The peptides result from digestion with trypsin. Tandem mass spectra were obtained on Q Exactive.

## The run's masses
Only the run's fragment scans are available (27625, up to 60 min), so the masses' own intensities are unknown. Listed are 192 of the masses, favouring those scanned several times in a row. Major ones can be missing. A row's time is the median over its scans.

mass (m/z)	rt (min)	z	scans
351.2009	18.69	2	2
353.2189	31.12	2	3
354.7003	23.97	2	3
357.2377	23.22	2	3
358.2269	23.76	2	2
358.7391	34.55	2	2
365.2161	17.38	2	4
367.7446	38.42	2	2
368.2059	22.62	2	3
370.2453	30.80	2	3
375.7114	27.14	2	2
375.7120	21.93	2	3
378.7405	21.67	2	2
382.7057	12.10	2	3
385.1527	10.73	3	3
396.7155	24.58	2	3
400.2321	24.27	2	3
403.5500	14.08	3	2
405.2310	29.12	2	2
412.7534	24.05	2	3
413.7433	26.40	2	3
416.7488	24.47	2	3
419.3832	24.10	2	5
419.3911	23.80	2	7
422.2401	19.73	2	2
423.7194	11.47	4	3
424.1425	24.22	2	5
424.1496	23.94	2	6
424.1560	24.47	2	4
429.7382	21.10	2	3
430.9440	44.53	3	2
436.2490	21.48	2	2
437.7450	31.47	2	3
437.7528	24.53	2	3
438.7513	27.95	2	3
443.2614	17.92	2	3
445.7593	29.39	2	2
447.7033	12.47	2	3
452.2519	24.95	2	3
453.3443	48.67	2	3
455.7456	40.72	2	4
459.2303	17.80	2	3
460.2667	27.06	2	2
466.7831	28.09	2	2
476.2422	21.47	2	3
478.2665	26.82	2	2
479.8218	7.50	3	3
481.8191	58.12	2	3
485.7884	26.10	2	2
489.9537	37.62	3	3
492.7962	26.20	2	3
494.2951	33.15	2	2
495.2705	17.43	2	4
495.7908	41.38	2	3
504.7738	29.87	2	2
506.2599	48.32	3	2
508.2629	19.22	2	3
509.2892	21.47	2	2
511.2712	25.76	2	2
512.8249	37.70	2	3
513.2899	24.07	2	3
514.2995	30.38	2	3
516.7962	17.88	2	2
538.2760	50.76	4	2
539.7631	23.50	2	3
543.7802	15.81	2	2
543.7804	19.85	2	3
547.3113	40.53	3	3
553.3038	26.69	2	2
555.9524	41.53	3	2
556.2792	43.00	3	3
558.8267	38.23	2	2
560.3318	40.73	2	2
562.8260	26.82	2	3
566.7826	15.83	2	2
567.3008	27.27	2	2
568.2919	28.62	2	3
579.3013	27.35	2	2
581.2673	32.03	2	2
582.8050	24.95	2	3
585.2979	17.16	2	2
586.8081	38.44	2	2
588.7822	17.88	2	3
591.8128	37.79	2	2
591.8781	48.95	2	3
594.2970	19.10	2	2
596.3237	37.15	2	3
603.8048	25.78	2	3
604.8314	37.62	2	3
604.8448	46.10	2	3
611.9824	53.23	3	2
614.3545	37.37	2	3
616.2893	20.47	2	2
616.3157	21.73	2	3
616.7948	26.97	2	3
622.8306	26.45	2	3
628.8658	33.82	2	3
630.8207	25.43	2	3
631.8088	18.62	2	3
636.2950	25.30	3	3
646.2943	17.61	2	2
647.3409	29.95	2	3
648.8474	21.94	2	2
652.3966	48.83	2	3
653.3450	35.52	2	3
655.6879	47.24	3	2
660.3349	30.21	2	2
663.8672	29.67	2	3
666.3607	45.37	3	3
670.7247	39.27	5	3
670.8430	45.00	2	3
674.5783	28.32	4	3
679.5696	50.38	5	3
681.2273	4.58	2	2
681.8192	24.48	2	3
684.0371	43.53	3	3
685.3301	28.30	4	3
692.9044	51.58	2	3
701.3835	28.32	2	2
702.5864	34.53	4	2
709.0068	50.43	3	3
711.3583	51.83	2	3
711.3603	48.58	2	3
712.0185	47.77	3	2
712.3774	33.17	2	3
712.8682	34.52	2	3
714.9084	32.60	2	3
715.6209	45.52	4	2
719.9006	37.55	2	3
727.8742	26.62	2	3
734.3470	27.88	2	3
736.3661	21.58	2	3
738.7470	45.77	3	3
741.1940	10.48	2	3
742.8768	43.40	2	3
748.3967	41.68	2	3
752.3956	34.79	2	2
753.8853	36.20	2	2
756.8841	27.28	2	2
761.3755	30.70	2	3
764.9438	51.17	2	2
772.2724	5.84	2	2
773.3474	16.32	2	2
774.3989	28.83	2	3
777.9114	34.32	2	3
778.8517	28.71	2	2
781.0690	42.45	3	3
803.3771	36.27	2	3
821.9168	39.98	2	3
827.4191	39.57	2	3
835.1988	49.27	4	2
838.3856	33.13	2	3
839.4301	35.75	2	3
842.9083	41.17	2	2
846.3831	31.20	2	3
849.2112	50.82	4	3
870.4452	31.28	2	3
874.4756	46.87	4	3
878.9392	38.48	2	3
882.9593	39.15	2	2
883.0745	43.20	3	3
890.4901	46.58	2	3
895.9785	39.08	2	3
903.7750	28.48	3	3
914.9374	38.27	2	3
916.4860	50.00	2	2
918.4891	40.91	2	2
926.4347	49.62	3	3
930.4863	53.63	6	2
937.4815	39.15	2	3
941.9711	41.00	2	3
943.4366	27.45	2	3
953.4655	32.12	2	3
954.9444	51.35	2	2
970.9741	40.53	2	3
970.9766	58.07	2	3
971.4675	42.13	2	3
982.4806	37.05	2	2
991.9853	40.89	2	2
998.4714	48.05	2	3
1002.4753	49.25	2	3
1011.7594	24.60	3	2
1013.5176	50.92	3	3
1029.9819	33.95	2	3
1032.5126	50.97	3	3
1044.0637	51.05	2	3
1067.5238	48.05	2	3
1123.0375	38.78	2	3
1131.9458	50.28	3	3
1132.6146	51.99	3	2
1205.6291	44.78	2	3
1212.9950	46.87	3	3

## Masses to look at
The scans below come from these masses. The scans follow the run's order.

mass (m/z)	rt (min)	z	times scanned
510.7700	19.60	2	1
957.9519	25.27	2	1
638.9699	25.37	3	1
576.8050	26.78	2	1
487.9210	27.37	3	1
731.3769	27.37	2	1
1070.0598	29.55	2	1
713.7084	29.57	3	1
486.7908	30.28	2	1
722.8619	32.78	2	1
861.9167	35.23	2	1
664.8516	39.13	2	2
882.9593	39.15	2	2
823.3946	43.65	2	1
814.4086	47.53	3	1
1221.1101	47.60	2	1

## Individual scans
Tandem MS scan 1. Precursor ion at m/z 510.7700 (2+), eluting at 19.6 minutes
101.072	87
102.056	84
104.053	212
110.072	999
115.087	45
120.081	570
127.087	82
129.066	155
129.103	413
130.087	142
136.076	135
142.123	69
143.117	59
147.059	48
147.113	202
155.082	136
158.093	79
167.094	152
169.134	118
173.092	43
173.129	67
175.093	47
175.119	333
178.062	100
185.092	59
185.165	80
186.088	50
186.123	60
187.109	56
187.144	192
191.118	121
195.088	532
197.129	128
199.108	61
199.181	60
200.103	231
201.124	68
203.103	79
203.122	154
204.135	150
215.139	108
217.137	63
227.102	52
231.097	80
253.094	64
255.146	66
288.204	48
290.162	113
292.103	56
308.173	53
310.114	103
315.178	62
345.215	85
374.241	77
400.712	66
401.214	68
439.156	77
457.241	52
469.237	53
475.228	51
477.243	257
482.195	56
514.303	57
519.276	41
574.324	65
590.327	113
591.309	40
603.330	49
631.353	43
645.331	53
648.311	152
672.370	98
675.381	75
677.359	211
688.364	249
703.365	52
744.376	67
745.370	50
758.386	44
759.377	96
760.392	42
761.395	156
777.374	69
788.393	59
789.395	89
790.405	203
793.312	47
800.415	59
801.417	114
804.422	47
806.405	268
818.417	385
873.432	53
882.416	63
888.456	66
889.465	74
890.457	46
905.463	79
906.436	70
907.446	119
Suggested sequence: LTESLGSASR, probability 99%
Explained peaks: y1 at 175.119, y8 at 806.405, y5 at 477.243, y7 at 677.359, a2 at 187.144, b2-H2O at 197.129, y9 at 907.446, y6 at 590.327, b2 at 215.139, Imm-E at 102.056, y1-NH3 at 158.093, y3-H2O at 315.178, y8-H2O at 788.393
Another precursor seems to contribute: AGAMGGAEGIGK, charge 2, m/z 509.75; its peaks: b2 at 129.066, y1 at 147.113, b3 at 200.103, y2 at 204.135, y4 at 374.241, y6 at 574.324, y8 at 688.364

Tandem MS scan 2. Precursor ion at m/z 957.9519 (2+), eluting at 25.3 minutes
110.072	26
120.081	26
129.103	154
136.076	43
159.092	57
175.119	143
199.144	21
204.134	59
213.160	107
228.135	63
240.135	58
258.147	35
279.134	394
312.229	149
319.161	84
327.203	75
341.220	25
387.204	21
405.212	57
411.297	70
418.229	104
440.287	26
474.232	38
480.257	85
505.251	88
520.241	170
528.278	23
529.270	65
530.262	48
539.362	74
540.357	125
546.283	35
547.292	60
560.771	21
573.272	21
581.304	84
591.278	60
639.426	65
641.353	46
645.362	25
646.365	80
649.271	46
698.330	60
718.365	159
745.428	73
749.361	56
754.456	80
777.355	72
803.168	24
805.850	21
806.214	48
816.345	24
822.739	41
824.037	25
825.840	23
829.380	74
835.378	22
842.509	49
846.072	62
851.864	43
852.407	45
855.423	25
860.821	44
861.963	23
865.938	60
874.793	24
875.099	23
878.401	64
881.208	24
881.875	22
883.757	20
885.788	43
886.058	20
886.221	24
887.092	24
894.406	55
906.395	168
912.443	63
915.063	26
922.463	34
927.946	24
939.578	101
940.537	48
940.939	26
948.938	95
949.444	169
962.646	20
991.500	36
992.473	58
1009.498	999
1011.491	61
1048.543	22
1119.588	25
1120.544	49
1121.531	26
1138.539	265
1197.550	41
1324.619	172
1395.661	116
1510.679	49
Suggested sequence: KEFDAWEPGHHTGTFR, probability 99%
Explained peaks: y9 at 1009.498, y10 at 1138.539, y11 at 1324.619, b4 at 520.241, prec-NH3^2 at 949.444, b7 at 906.395, y6 at 718.365, y1 at 175.119, y12 at 1395.661, prec-H2O^2 at 948.938, y9^2 at 505.251, y4 at 480.257, y5 at 581.304, y14^2 at 829.380, b6 at 777.355, a7 at 878.401, y8 at 912.443, y12^2 at 698.330, b5 at 591.278, b2-H2O at 240.135, y9-NH3 at 992.473, b3 at 405.212, Imm-W at 159.092, a6 at 749.361, y13 at 1510.679, b2 at 258.147, Imm-H at 110.072, Imm-F at 120.081, y7 at 855.423, y10-H2O^2 at 560.771, b3-H2O at 387.204, b5-H2O at 573.272

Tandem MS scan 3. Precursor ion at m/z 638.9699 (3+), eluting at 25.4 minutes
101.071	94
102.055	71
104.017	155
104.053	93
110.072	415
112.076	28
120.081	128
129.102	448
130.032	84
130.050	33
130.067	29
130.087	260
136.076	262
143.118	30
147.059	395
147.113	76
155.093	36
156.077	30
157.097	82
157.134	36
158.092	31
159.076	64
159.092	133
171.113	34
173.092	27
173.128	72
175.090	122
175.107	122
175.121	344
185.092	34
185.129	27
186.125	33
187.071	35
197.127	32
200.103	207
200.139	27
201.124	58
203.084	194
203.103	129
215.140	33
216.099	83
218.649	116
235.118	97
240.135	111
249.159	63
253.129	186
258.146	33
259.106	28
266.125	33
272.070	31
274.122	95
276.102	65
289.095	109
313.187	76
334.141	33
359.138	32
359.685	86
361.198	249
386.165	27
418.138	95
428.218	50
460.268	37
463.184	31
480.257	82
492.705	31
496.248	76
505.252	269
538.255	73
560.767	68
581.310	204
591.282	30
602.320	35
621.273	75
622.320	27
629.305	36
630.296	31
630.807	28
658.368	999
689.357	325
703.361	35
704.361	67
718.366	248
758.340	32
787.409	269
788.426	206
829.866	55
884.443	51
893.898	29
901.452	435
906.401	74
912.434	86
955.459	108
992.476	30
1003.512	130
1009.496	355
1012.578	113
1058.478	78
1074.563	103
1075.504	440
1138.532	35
The same neutral mass as scan 2, at another charge and at about the same time. The peaks in common include that scan's y1, y4, y5, y6, y8, y9, y9^2 and y10.
Suggested sequence: KEFDAWEPGHHTGTFR, probability 99%
Explained peaks: Imm-H at 110.072, y9 at 1009.496, y1 at 175.121, y9^2 at 505.252, y6 at 718.366, y5 at 581.310, Imm-W at 159.092, Imm-F at 120.081, b2-H2O at 240.135, y8 at 912.434, y6^2 at 359.685, y4 at 480.257, y9-H2O^2 at 496.248, b7 at 906.401, Imm-E at 102.055, y10-H2O^2 at 560.767, y7^2 at 428.218, y10 at 1138.532, internal-FDA at 334.141, b2 at 258.146, internal-EFDA at 463.184, y1-NH3 at 158.092, y9-NH3 at 992.476, b5 at 591.282, y15^2 at 893.898

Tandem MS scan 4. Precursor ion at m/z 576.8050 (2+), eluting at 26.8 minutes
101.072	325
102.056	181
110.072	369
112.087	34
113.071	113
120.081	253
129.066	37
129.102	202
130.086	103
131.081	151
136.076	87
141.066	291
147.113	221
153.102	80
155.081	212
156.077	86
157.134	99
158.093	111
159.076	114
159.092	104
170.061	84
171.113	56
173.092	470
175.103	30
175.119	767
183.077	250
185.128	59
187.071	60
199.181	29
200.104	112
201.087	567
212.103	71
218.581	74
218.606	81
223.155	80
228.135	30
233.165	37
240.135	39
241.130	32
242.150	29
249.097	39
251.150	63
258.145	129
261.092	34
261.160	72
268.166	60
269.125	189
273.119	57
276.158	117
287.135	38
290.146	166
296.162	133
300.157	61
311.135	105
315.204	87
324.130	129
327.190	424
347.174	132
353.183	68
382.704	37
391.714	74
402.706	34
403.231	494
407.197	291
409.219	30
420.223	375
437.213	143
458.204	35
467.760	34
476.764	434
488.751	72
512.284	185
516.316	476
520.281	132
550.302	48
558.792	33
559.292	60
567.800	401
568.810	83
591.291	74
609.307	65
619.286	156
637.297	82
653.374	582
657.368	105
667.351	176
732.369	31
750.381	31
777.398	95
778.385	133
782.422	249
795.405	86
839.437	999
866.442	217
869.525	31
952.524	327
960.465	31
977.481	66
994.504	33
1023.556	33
Suggested sequence: EALGEHILDR, probability 99%
Explained peaks: y7 at 839.437, y1 at 175.119, y5 at 653.374, b2 at 201.087, y3 at 403.231, y4 at 516.316, a2 at 173.092, y8^2 at 476.764, y5^2 at 327.190, prec-H2O^2 at 567.800, y7^2 at 420.223, Imm-H at 110.072, y8 at 952.524, b2-H2O at 183.077, y6 at 782.422, y9^2 at 512.284, a1 at 102.056, y2 at 290.146, b6-H2O at 619.286, internal-LGEH at 437.213, b3-H2O at 296.162, internal-GEH at 324.130, y1-NH3 at 158.093, internal-AL-CO at 157.134, b6 at 637.297, internal-HI-CO at 223.155, y6^2 at 391.714, b4-H2O at 353.183, internal-HI at 251.150, internal-LGE at 300.157, internal-GE at 187.071, internal-AL at 185.128, y2-NH3 at 273.119, internal-LG at 171.113, y6-H2O^2 at 382.704, y8-H2O^2 at 467.760, Imm-R-NH3 at 112.087, y9 at 1023.556, b7-H2O at 732.369, b7 at 750.381, internal-ALG at 242.150
Another precursor seems to contribute: GTQAQFIMEK, charge 2, m/z 576.79; its peaks: y1 at 147.113, b2 at 159.076, y2 at 276.158, b3 at 287.135, y3 at 407.197, y4 at 520.281, y5 at 667.351, y6 at 795.405, y7 at 866.442, y8 at 994.504

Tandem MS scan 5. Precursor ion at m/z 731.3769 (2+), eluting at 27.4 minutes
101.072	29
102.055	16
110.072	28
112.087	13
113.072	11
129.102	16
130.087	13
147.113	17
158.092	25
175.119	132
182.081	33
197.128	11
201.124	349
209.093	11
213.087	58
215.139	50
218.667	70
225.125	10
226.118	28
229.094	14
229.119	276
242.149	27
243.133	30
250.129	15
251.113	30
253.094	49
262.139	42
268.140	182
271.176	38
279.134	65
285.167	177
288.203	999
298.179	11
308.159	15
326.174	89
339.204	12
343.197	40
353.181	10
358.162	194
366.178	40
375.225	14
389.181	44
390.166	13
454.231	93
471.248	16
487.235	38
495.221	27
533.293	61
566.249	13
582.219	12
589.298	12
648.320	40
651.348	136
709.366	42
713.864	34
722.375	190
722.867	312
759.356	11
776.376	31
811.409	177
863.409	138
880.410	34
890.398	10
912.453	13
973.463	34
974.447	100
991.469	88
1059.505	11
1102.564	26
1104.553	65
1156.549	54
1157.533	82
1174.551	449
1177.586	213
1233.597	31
Suggested sequence: QRPTVNDTFDLR, probability 99%
Explained peaks: y2 at 288.203, b10 at 1174.551, internal-TV at 201.124, prec-NH3^2 at 722.867, y10 at 1177.586, prec-H2O^2 at 722.375, b2-NH3 at 268.140, b7 at 811.409, b2 at 285.167, y5 at 651.348, y1 at 175.119, b10-NH3 at 1157.533, b10-H2O at 1156.549, y2-NH3 at 271.176, y7 at 880.410, a1 at 101.072, y1-NH3 at 158.092, Imm-R-NH3 at 112.087, b8 at 912.453, y10^2 at 589.298, internal-PTV at 298.179
Another precursor seems to contribute: DLEIQSQDGTLDK, charge 2, m/z 731.36; its peaks: y1 at 147.113, b2 at 229.119, y2 at 262.139, b3 at 358.162, y3 at 375.225, b4 at 471.248, y5 at 533.293, y6 at 648.320, y7 at 776.376, y8 at 863.409, y9 at 991.469, y10 at 1104.553, y11 at 1233.597

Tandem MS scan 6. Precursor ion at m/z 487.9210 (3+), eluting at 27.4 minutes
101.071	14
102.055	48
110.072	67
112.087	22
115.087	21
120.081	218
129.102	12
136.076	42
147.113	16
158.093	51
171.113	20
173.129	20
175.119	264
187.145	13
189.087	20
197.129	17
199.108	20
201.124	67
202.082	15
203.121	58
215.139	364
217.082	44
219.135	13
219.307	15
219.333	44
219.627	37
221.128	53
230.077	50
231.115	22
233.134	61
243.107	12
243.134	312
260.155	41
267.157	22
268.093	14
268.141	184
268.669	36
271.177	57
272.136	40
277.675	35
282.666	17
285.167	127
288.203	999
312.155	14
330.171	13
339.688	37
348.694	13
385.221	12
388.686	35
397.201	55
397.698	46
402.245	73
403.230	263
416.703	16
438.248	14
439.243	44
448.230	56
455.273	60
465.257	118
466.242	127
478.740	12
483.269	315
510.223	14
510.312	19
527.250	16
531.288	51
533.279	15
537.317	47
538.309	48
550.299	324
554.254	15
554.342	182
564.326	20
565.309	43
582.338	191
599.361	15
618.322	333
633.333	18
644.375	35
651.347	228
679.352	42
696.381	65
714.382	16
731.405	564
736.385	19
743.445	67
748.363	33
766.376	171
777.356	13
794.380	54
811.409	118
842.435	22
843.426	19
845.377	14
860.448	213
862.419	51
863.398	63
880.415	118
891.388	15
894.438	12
The same neutral mass as scan 5, in a different charge state and at about the same time. Shared peaks include scan 5's b2, b7, y1, y2, y5 and y7.
Suggested sequence: QRPTVNDTFDLR, probability 99%
Explained peaks: y2 at 288.203, y4 at 550.299, b4 at 483.269, y1 at 175.119, y3 at 403.230, y5 at 651.347, Imm-F at 120.081, b5 at 582.338, b2-NH3 at 268.141, a5 at 554.342, y6 at 766.376, b2 at 285.167, b4-NH3 at 466.242, y7 at 880.415, b7 at 811.409, b4-H2O at 465.257, internal-TV at 201.124, b6 at 696.381, y7-NH3 at 863.398, b4-H2O^2 at 233.134, a4 at 455.273, y2-NH3 at 271.177, b7-H2O^2 at 397.201, b7-NH3 at 794.380, y1-NH3 at 158.093, internal-ND at 230.077, b7-NH3^2 at 397.698, internal-DT at 217.082, b5-NH3 at 565.309, b6-NH3 at 679.352, b6-H2O^2 at 339.688, y6-H2O at 748.363, b2-H2O at 267.157, Imm-R-NH3 at 112.087, internal-DT-CO at 189.087, internal-TV-CO at 173.129, internal-PT-CO at 171.113, b5-H2O at 564.326, internal-PT at 199.108, y5-H2O at 633.333, b5-H2O^2 at 282.666, internal-PTVND at 527.250, internal-ND-CO at 202.082, a1 at 101.071, b6^2 at 348.694, b8-H2O at 894.438, y3-H2O at 385.221
Another precursor seems to contribute: IEISELNR, charge 2, m/z 487.27; its peaks: b2 at 243.134, y3 at 402.245, y4 at 531.288, y5 at 618.322, y6 at 731.405, y7 at 860.448

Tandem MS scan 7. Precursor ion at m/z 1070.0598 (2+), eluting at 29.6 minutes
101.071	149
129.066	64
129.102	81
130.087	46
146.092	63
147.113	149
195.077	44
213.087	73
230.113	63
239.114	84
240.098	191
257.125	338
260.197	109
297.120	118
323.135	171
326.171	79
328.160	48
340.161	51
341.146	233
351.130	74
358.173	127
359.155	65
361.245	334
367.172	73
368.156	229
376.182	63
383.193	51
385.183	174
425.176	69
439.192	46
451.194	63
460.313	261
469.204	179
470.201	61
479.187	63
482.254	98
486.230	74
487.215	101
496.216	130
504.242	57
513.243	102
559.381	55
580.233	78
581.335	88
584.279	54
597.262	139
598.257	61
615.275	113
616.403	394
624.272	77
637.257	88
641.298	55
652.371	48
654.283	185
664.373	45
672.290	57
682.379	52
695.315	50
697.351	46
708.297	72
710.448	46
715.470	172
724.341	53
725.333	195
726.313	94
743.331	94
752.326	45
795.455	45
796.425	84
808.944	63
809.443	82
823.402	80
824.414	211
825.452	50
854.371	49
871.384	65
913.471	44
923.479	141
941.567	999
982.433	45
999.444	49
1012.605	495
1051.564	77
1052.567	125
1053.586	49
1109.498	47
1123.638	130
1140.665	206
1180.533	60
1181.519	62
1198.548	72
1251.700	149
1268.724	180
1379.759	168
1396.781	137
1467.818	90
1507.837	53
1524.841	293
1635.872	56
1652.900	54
Suggested sequence: ETQQQGAQQQAPEVGVVTLK, probability 99%
Explained peaks: y9 at 941.567, y10 at 1012.605, y6 at 616.403, internal-QQ at 257.125, y3 at 361.245, y15 at 1524.841, y4 at 460.313, b3-H2O at 341.146, y11 at 1140.665, b6-H2O at 654.283, y12 at 1268.724, b4-H2O at 469.204, internal-QQQ at 385.183, y7 at 715.470, y13-NH3 at 1379.759, Imm-Q at 101.071, y1 at 147.113, y12-NH3 at 1251.700, b5-H2O at 597.262, y13 at 1396.781, y11-NH3 at 1123.638, internal-TQQ at 358.173, b5 at 615.275, y2 at 260.197, b4 at 487.215, b7-NH3 at 726.313, b7 at 743.331, y14 at 1467.818, y1-H2O at 129.102, internal-PEV at 326.171, internal-TQQQ at 486.230, b2-H2O at 213.087, b11 at 1198.548, b8 at 871.384, b3 at 359.155, internal-GA at 129.066, internal-TQ at 230.113, b11-NH3 at 1181.519, b11-H2O at 1180.533, b6 at 672.290, y16-NH3 at 1635.872, y5 at 559.381, y16 at 1652.900, internal-TQQ-H2O at 340.161, internal-PEVG at 383.193, b8-NH3 at 854.371, b9 at 999.444, internal-AQQ at 328.160, b10-H2O at 1109.498, y1-NH3 at 130.087

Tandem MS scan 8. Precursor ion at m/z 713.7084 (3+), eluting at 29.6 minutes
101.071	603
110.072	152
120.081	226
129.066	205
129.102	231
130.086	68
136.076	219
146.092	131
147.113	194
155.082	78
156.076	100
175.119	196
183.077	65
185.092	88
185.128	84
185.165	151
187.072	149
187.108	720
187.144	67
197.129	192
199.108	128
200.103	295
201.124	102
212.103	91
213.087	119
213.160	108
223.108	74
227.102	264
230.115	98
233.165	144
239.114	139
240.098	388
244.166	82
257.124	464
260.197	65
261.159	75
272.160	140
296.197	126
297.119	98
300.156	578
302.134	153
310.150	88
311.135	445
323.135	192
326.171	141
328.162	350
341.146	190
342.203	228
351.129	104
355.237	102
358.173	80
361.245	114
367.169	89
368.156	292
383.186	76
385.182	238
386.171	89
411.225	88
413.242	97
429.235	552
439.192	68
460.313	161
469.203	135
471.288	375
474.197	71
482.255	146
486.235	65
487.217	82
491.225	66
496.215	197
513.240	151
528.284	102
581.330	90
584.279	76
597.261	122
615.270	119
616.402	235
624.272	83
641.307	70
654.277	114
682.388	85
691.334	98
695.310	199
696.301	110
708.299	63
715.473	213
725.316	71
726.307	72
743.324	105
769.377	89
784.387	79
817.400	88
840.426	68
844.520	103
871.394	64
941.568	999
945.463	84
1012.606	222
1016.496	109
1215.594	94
Same neutral mass as scan 7, in a different charge state and at about the same time. Recurring here: that scan's y1, y2, y3, y4, y6, y7, y9 and y10.
Suggested sequence: ETQQQGAQQQAPEVGVVTLK, probability 99%
Explained peaks: y9 at 941.568, Imm-Q at 101.071, internal-QGA at 257.124, y9^2 at 471.288, internal-AQQ at 328.162, internal-QQQ at 385.182, y6 at 616.402, y1-H2O at 129.102, y10 at 1012.606, y7 at 715.473, y1 at 147.113, b3-H2O at 341.146, y4 at 460.313, internal-PEV at 326.171, b4-H2O at 469.203, b5-H2O at 597.261, b5 at 615.270, b2-H2O at 213.087, y3 at 361.245, y8 at 844.520, internal-VGVV at 355.237, internal-PEVGVV at 581.330, b4 at 487.217, internal-TQQ at 358.173, b7-NH3 at 726.307, b7-H2O at 725.316, y1-NH3 at 130.086, internal-TQQQ at 486.235, y2 at 260.197, b8 at 871.394

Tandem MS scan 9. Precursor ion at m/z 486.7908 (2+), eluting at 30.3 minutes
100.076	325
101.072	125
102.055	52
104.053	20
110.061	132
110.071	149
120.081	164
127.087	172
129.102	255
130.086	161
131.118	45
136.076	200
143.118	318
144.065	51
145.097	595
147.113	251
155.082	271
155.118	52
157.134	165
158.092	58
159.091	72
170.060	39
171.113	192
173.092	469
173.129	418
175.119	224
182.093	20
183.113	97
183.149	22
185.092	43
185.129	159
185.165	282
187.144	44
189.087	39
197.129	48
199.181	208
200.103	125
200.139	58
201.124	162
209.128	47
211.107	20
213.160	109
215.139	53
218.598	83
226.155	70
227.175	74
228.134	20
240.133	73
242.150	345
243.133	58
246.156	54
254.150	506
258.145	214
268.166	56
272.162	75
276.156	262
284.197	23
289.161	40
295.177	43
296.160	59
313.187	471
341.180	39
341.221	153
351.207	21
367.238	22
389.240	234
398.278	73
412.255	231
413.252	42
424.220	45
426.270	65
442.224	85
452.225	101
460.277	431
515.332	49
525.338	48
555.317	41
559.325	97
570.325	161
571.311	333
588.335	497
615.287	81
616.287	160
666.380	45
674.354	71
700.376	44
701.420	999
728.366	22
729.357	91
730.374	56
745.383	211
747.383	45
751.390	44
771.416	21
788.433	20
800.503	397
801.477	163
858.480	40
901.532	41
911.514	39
Suggested sequence: ATVLQAIEK, probability 99%
Explained peaks: y6 at 701.420, a2 at 145.097, b3-H2O at 254.150, y5 at 588.335, internal-LQA at 313.187, b2 at 173.092, y4 at 460.277, internal-TV-CO at 173.129, internal-LQ at 242.150, y5-NH3 at 571.311, internal-VL-CO at 185.165, b2-H2O at 155.082, y2 at 276.156, y1-H2O at 129.102, y1 at 147.113, y3 at 389.240, internal-VLQA at 412.255, y2-H2O at 258.145, internal-AI-CO at 157.134, internal-TV at 201.124, y1-NH3 at 130.086, y5-H2O at 570.325, internal-AI at 185.129, internal-VLQ at 341.221, Imm-Q at 101.072, internal-QA at 200.103, internal-VL at 213.160, internal-TV-H2O at 183.113, b3 at 272.162, internal-LQAI at 426.270, internal-IE at 243.133, internal-IE-CO at 215.139, Imm-E at 102.055, y8 at 901.532, b4-H2O at 367.238

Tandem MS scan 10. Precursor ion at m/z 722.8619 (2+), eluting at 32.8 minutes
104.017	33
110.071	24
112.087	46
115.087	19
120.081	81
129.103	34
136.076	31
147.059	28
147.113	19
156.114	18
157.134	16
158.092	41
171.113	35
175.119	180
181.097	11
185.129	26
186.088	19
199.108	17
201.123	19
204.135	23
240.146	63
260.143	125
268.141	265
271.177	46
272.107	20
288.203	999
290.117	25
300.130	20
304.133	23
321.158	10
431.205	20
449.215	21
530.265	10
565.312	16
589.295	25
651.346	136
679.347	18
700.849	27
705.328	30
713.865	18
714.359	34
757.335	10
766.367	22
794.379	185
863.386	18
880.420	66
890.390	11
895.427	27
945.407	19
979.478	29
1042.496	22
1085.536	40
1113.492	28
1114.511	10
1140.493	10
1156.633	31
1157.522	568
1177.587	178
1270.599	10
Relative to scan 5, the neutral mass is about 17.03 Da lighter. Shared peaks include that scan's y1, y2, y5, y7, y10 and y10^2. Shifted by that mass: scan 5's b2 to 268.141, b7 to 794.379, b8 to 895.427, b10 to 1157.522.
Suggested sequence: [Gln->pyro-Glu]-QRPTVNDTFDLR, probability 99%
Explained peaks: y2 at 288.203, b10 at 1157.522, b2 at 268.141, b7 at 794.379, y1 at 175.119, y10 at 1177.587, y5 at 651.346, Imm-F at 120.081, y7 at 880.420, a2 at 240.146, Imm-R-NH3 at 112.087, y2-NH3 at 271.177, y1-NH3 at 158.092, internal-PT-CO at 171.113, y8 at 979.478, b8 at 895.427, y10^2 at 589.295, y6 at 766.367, b9 at 1042.496, b4-NH3 at 449.215, internal-TV at 201.123, y7-NH3 at 863.386, prec-H2O^2 at 713.865, b6 at 679.347, internal-PT at 199.108, b5 at 565.312, internal-PT-H2O at 181.097, b11 at 1270.599, b10-NH3 at 1140.493

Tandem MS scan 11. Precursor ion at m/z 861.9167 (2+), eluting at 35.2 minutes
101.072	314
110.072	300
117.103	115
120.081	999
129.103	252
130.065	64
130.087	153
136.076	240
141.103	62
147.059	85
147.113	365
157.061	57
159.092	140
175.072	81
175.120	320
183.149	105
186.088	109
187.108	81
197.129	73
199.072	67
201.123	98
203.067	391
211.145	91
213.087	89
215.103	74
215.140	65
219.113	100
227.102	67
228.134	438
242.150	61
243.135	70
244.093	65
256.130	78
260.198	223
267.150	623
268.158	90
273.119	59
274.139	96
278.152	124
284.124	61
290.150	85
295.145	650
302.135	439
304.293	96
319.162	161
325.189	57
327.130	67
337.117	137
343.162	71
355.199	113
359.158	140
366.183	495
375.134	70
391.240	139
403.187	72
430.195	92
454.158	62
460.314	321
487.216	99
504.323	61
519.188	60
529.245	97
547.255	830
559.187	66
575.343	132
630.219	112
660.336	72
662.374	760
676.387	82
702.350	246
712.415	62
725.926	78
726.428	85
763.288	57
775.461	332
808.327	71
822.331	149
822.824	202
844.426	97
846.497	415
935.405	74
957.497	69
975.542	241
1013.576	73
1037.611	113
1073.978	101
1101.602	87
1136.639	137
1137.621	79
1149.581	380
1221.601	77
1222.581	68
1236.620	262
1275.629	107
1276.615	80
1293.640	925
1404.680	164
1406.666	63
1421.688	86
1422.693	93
Suggested sequence: SDVQGSC[Propionamide]EAISDSLLK, probability 99%
Explained peaks: y12 at 1293.640, y6 at 662.374, b3 at 302.135, y8 at 846.497, b2 at 203.067, y10 at 1149.581, y1 at 147.113, y7 at 775.461, y4 at 460.314, Imm-Q at 101.072, y11 at 1236.620, y1-H2O at 129.103, y13-H2O^2 at 702.350, y9 at 975.542, y2 at 260.198, y13-NH3 at 1404.680, y1-NH3 at 130.087, y5 at 575.343, y12-H2O at 1275.629, b5 at 487.216, a3 at 274.139, y13 iso1 at 1422.693, b4 at 430.195, y13 at 1421.688, a2 at 175.072, y12-NH3 at 1276.615, internal-ISDS at 403.187, internal-DVQ at 343.162, internal-C[Propionamide]EA at 375.134, b3-H2O at 284.124, internal-QGS at 273.119
Another precursor seems to contribute: FFAAPETGTYDYHQEDAHILMK, charge 3, m/z 862.06; its peaks: y2 at 278.152, b2 at 295.145, b3 at 366.183, y3 at 391.240, y4 at 504.323, y6 at 712.415, y10 at 1221.601

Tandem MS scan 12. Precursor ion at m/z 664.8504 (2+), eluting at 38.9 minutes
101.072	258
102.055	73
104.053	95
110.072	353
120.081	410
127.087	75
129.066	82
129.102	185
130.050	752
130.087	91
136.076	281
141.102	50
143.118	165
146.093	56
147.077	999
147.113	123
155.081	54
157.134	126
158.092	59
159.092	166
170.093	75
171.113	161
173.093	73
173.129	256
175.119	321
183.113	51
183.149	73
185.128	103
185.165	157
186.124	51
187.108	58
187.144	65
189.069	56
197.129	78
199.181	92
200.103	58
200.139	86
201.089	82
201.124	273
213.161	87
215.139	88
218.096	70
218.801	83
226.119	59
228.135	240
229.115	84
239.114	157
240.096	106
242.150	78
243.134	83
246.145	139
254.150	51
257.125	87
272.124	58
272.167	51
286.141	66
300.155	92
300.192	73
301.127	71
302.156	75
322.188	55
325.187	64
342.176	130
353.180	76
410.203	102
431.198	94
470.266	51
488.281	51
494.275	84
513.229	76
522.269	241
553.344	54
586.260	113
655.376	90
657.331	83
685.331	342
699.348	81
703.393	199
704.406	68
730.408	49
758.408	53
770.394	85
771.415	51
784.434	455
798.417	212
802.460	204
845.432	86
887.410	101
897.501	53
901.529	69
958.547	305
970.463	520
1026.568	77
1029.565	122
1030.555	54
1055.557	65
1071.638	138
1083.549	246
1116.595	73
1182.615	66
Suggested sequence: AEAIHYIGDLVQ, probability 99%
Explained peaks: y1 at 147.077, y1-NH3 at 130.050, b9 at 970.463, Imm-H at 110.072, b6 at 685.331, Imm-Y at 136.076, Imm-Q at 101.072, b10 at 1083.549, b5 at 522.269, y2-H2O at 228.135, b7 at 798.417, y2 at 246.145, a5 at 494.275, b2 at 201.089, y1-H2O at 129.066, a2 at 173.093, Imm-E at 102.055, internal-IGD at 286.141, b11 at 1182.615, a10 at 1055.557, b3 at 272.124, internal-AIH at 322.188

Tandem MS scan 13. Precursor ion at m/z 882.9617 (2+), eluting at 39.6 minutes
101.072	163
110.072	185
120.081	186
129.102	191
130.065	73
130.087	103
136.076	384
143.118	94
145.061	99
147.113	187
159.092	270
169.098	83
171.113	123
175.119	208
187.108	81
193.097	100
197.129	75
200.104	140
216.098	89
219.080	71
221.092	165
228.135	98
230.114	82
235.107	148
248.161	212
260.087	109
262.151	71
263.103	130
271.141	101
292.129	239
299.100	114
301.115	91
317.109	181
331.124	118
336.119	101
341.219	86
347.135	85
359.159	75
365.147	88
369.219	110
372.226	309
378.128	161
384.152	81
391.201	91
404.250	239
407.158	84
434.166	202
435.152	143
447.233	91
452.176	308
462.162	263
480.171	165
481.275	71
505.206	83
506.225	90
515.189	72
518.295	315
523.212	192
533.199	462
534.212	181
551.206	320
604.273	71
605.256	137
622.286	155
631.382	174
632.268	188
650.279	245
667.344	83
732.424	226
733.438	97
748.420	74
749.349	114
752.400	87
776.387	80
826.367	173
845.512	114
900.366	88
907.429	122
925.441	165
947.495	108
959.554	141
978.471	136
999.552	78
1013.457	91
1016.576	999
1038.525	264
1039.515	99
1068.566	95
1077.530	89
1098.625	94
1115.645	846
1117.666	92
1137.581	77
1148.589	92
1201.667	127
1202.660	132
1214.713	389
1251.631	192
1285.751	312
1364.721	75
Suggested sequence: SGDGYAVVGNLTLNGVTK, probability 99%
Explained peaks: y10 at 1016.576, y11 at 1115.645, b6-H2O at 533.199, y12 at 1214.713, Imm-Y at 136.076, b6 at 551.206, y5 at 518.295, y13 at 1285.751, a5 at 452.176, b5-H2O at 462.162, b7 at 650.279, y4 at 404.250, internal-GYA at 292.129, y7 at 732.424, y2 at 248.161, a6 at 523.212, y1-H2O at 129.102, b7-H2O at 632.268, y1 at 147.113, b4 at 317.109, y6 at 631.382, internal-GY at 221.092, b5 at 480.171, a7 at 622.286, internal-YA at 235.107, y9 at 959.554, internal-AV at 171.113, b4-H2O at 299.100, y8 at 845.512, b8 at 749.349, b3 at 260.087, y1-NH3 at 130.087, internal-VGN at 271.141, internal-DGY at 336.119, internal-GY-CO at 193.097, b2 at 145.061, internal-NL at 228.135, internal-AV-CO at 143.118, y11-NH3 at 1098.625, internal-GYAV at 391.201, internal-DGYA at 407.158, y10-NH3 at 999.552

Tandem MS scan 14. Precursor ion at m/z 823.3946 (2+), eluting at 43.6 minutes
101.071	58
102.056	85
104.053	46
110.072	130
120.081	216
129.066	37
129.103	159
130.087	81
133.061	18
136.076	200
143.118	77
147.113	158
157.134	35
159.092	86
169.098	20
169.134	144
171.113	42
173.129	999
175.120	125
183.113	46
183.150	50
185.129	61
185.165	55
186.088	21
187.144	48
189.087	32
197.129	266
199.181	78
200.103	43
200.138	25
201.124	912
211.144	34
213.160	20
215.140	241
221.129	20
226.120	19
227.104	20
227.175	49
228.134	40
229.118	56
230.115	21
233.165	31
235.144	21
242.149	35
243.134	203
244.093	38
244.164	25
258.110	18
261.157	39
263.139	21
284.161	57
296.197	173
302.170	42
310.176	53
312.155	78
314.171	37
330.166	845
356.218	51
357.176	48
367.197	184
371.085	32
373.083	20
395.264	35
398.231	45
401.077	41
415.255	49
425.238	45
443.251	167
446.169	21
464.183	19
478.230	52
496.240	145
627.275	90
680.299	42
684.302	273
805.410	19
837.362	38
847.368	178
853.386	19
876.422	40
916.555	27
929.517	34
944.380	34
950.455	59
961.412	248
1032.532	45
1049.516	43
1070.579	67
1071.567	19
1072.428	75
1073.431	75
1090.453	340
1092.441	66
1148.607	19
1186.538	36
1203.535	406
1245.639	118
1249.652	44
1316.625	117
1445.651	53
Suggested sequence: SLEILENYGMEGYK, probability 99%
Explained peaks: a2 at 173.129, b2 at 201.124, b3 at 330.166, y10 at 1203.535, y9 at 1090.453, y6 at 684.302, y8 at 961.412, internal-LE-CO at 215.140, internal-LE at 243.134, Imm-Y at 136.076, y3 at 367.197, y7 at 847.368, b4 at 443.251, y1-H2O at 129.103, y1 at 147.113, y4 at 496.240, y11 at 1316.625, y5 at 627.275, Imm-E at 102.056, y1-NH3 at 130.087, b3-H2O at 312.155, internal-IL-CO at 199.181, y9-NH3 at 1073.431, y2 at 310.176, y12 at 1445.651, y4-H2O at 478.230, internal-LEI at 356.218, a4 at 415.255, internal-IL at 227.175, internal-LEN at 357.176, b2-H2O at 183.113, Imm-M at 104.053, b4-H2O at 425.238, a3 at 302.170, internal-EN at 244.093, y8-NH3 at 944.380

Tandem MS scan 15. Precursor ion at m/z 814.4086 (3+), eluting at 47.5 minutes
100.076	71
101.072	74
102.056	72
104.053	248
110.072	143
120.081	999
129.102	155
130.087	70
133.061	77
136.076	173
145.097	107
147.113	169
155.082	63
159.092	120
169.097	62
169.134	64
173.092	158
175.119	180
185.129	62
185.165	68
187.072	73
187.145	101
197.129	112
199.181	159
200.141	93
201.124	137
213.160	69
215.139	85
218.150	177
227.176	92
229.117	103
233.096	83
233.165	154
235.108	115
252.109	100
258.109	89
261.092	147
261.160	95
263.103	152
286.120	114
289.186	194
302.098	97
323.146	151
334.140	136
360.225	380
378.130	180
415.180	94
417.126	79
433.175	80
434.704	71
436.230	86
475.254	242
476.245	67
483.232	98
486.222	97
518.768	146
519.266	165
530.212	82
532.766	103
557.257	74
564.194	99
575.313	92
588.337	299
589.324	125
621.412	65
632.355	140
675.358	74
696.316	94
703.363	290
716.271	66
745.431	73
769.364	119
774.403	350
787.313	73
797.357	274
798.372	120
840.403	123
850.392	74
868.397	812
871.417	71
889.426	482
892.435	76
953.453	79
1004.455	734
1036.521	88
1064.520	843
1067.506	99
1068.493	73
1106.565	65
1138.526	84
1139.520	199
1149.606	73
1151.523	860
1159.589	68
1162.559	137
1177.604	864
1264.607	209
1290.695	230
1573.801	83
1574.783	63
Suggested sequence: ATMELGGHAPVLIFDDADLDAAAK, probability 99%
Explained peaks: Imm-F at 120.081, b12 at 1177.604, y11 at 1151.523, b11 at 1064.520, b9 at 868.397, y10 at 1004.455, y9 at 889.426, y4 at 360.225, y8 at 774.403, y6 at 588.337, y7 at 703.363, b8 at 797.357, Imm-M at 104.053, y5 at 475.254, b13 at 1290.695, y12 at 1264.607, y3 at 289.186, internal-FDD at 378.130, y2 at 218.150, y1 at 147.113, internal-LI-CO at 199.181, b2 at 173.092, y1-H2O at 129.102, internal-IF-CO at 233.165, internal-FD at 263.103, internal-GGHA at 323.146, internal-ME at 261.092, Imm-H at 110.072, y2-NH3 at 201.124, a9 at 840.403, a8 at 769.364, internal-FD-CO at 235.108, b3-H2O at 286.120, internal-PV at 197.129, y3^2 at 145.097, b11^2 at 532.766, internal-DL at 229.117, internal-GGH at 252.109, b10^2 at 483.232, internal-DDA at 302.098, internal-IF at 261.160, internal-DADL at 415.180, y2-H2O at 200.141, internal-LI at 227.176, internal-DAA at 258.109, a11 at 1036.521, internal-TM at 233.096, y15 at 1573.801, b4 at 433.175, internal-DDAD at 417.126, b9-H2O at 850.392, a12 at 1149.606, internal-DA at 187.072, Imm-E at 102.056, y9-H2O at 871.417, b9^2 at 434.704, y1-NH3 at 130.087, internal-VL at 213.160, internal-VL-CO at 185.165, b12-H2O at 1159.589, internal-PV-CO at 169.134, b2-H2O at 155.082, internal-AP at 169.097

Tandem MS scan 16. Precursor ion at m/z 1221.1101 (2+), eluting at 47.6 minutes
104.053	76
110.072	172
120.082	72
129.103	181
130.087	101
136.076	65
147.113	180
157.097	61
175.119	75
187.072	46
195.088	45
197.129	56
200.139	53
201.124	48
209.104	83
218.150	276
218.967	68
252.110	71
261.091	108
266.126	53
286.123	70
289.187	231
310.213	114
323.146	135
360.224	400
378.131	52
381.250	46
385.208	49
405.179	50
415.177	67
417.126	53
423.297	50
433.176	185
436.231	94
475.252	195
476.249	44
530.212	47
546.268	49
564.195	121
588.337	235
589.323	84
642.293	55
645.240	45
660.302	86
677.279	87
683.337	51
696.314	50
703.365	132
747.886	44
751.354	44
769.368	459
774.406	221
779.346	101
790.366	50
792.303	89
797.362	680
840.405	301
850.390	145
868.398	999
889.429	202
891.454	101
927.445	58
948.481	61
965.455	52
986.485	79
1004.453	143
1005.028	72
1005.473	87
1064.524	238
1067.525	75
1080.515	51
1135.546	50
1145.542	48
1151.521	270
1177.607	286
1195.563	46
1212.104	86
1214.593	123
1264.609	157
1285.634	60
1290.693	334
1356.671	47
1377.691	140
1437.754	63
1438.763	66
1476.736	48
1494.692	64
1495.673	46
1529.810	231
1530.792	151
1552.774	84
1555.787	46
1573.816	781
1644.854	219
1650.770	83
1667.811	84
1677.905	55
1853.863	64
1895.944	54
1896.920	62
The same neutral mass as scan 15, in a different charge state and at about the same time. The peaks in common include that scan's y6, y7, y8, y9, y10, y11, y12 and y15.
Suggested sequence: ATMELGGHAPVLIFDDADLDAAAK, probability 99%
Explained peaks: b9 at 868.398, y15 at 1573.816, b8 at 797.362, a8 at 769.368, y4 at 360.224, b13 at 1290.693, a9 at 840.405, b12 at 1177.607, y2 at 218.150, y11 at 1151.521, b11 at 1064.524, y6 at 588.337, y3 at 289.187, y8 at 774.406, y16 at 1644.854, y9 at 889.429, y5 at 475.252, b4 at 433.176, y1-H2O at 129.103, y1 at 147.113, Imm-H at 110.072, y12 at 1264.609, b9-H2O at 850.390, y10 at 1004.453, y13 at 1377.691, internal-GGHA at 323.146, y7 at 703.365, internal-PVL at 310.213, internal-ME at 261.091, y1-NH3 at 130.087, y17^2 at 891.454, b8-H2O at 779.346, b7 at 660.302, prec-H2O^2 at 1212.104, b16 at 1667.811, b15 at 1552.774, internal-HA at 209.104, Imm-M at 104.053, y20^2 at 1005.028, Imm-F at 120.082, internal-GGH at 252.110, b3-H2O at 286.123, b14 iso1 at 1438.763, b18 at 1853.863, b14 at 1437.754, y19^2 at 948.481, b18^2 at 927.445, internal-PV at 197.129, b7-H2O at 642.293, y19 at 1895.944, internal-DDAD at 417.126, y2-H2O at 200.139, internal-GHA at 266.126, internal-FDD at 378.131, b10 at 965.455, a4 at 405.179, internal-PVLI at 423.297, y2-NH3 at 201.124, internal-DA at 187.072, internal-APVL at 381.250, y15-H2O at 1555.787, internal-GH at 195.088

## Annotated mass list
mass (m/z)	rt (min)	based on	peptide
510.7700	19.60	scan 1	LTESLGSASR
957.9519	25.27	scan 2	KEFDAWEPGHHTGTFR
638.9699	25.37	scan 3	KEFDAWEPGHHTGTFR
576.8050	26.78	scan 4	EALGEHILDR
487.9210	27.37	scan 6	QRPTVNDTFDLR
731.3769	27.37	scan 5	QRPTVNDTFDLR
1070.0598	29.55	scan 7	ETQQQGAQQQAPEVGVVTLK
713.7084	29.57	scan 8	ETQQQGAQQQAPEVGVVTLK
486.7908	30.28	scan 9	ATVLQAIEK
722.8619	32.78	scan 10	[Gln->pyro-Glu]-QRPTVNDTFDLR
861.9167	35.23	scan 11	SDVQGSC[Propionamide]EAISDSLLK
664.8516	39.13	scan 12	AEAIHYIGDLVQ
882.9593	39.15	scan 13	SGDGYAVVGNLTLNGVTK
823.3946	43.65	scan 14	SLEILENYGMEGYK
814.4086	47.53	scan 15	ATMELGGHAPVLIFDDADLDAAAK
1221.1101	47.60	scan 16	ATMELGGHAPVLIFDDADLDAAAK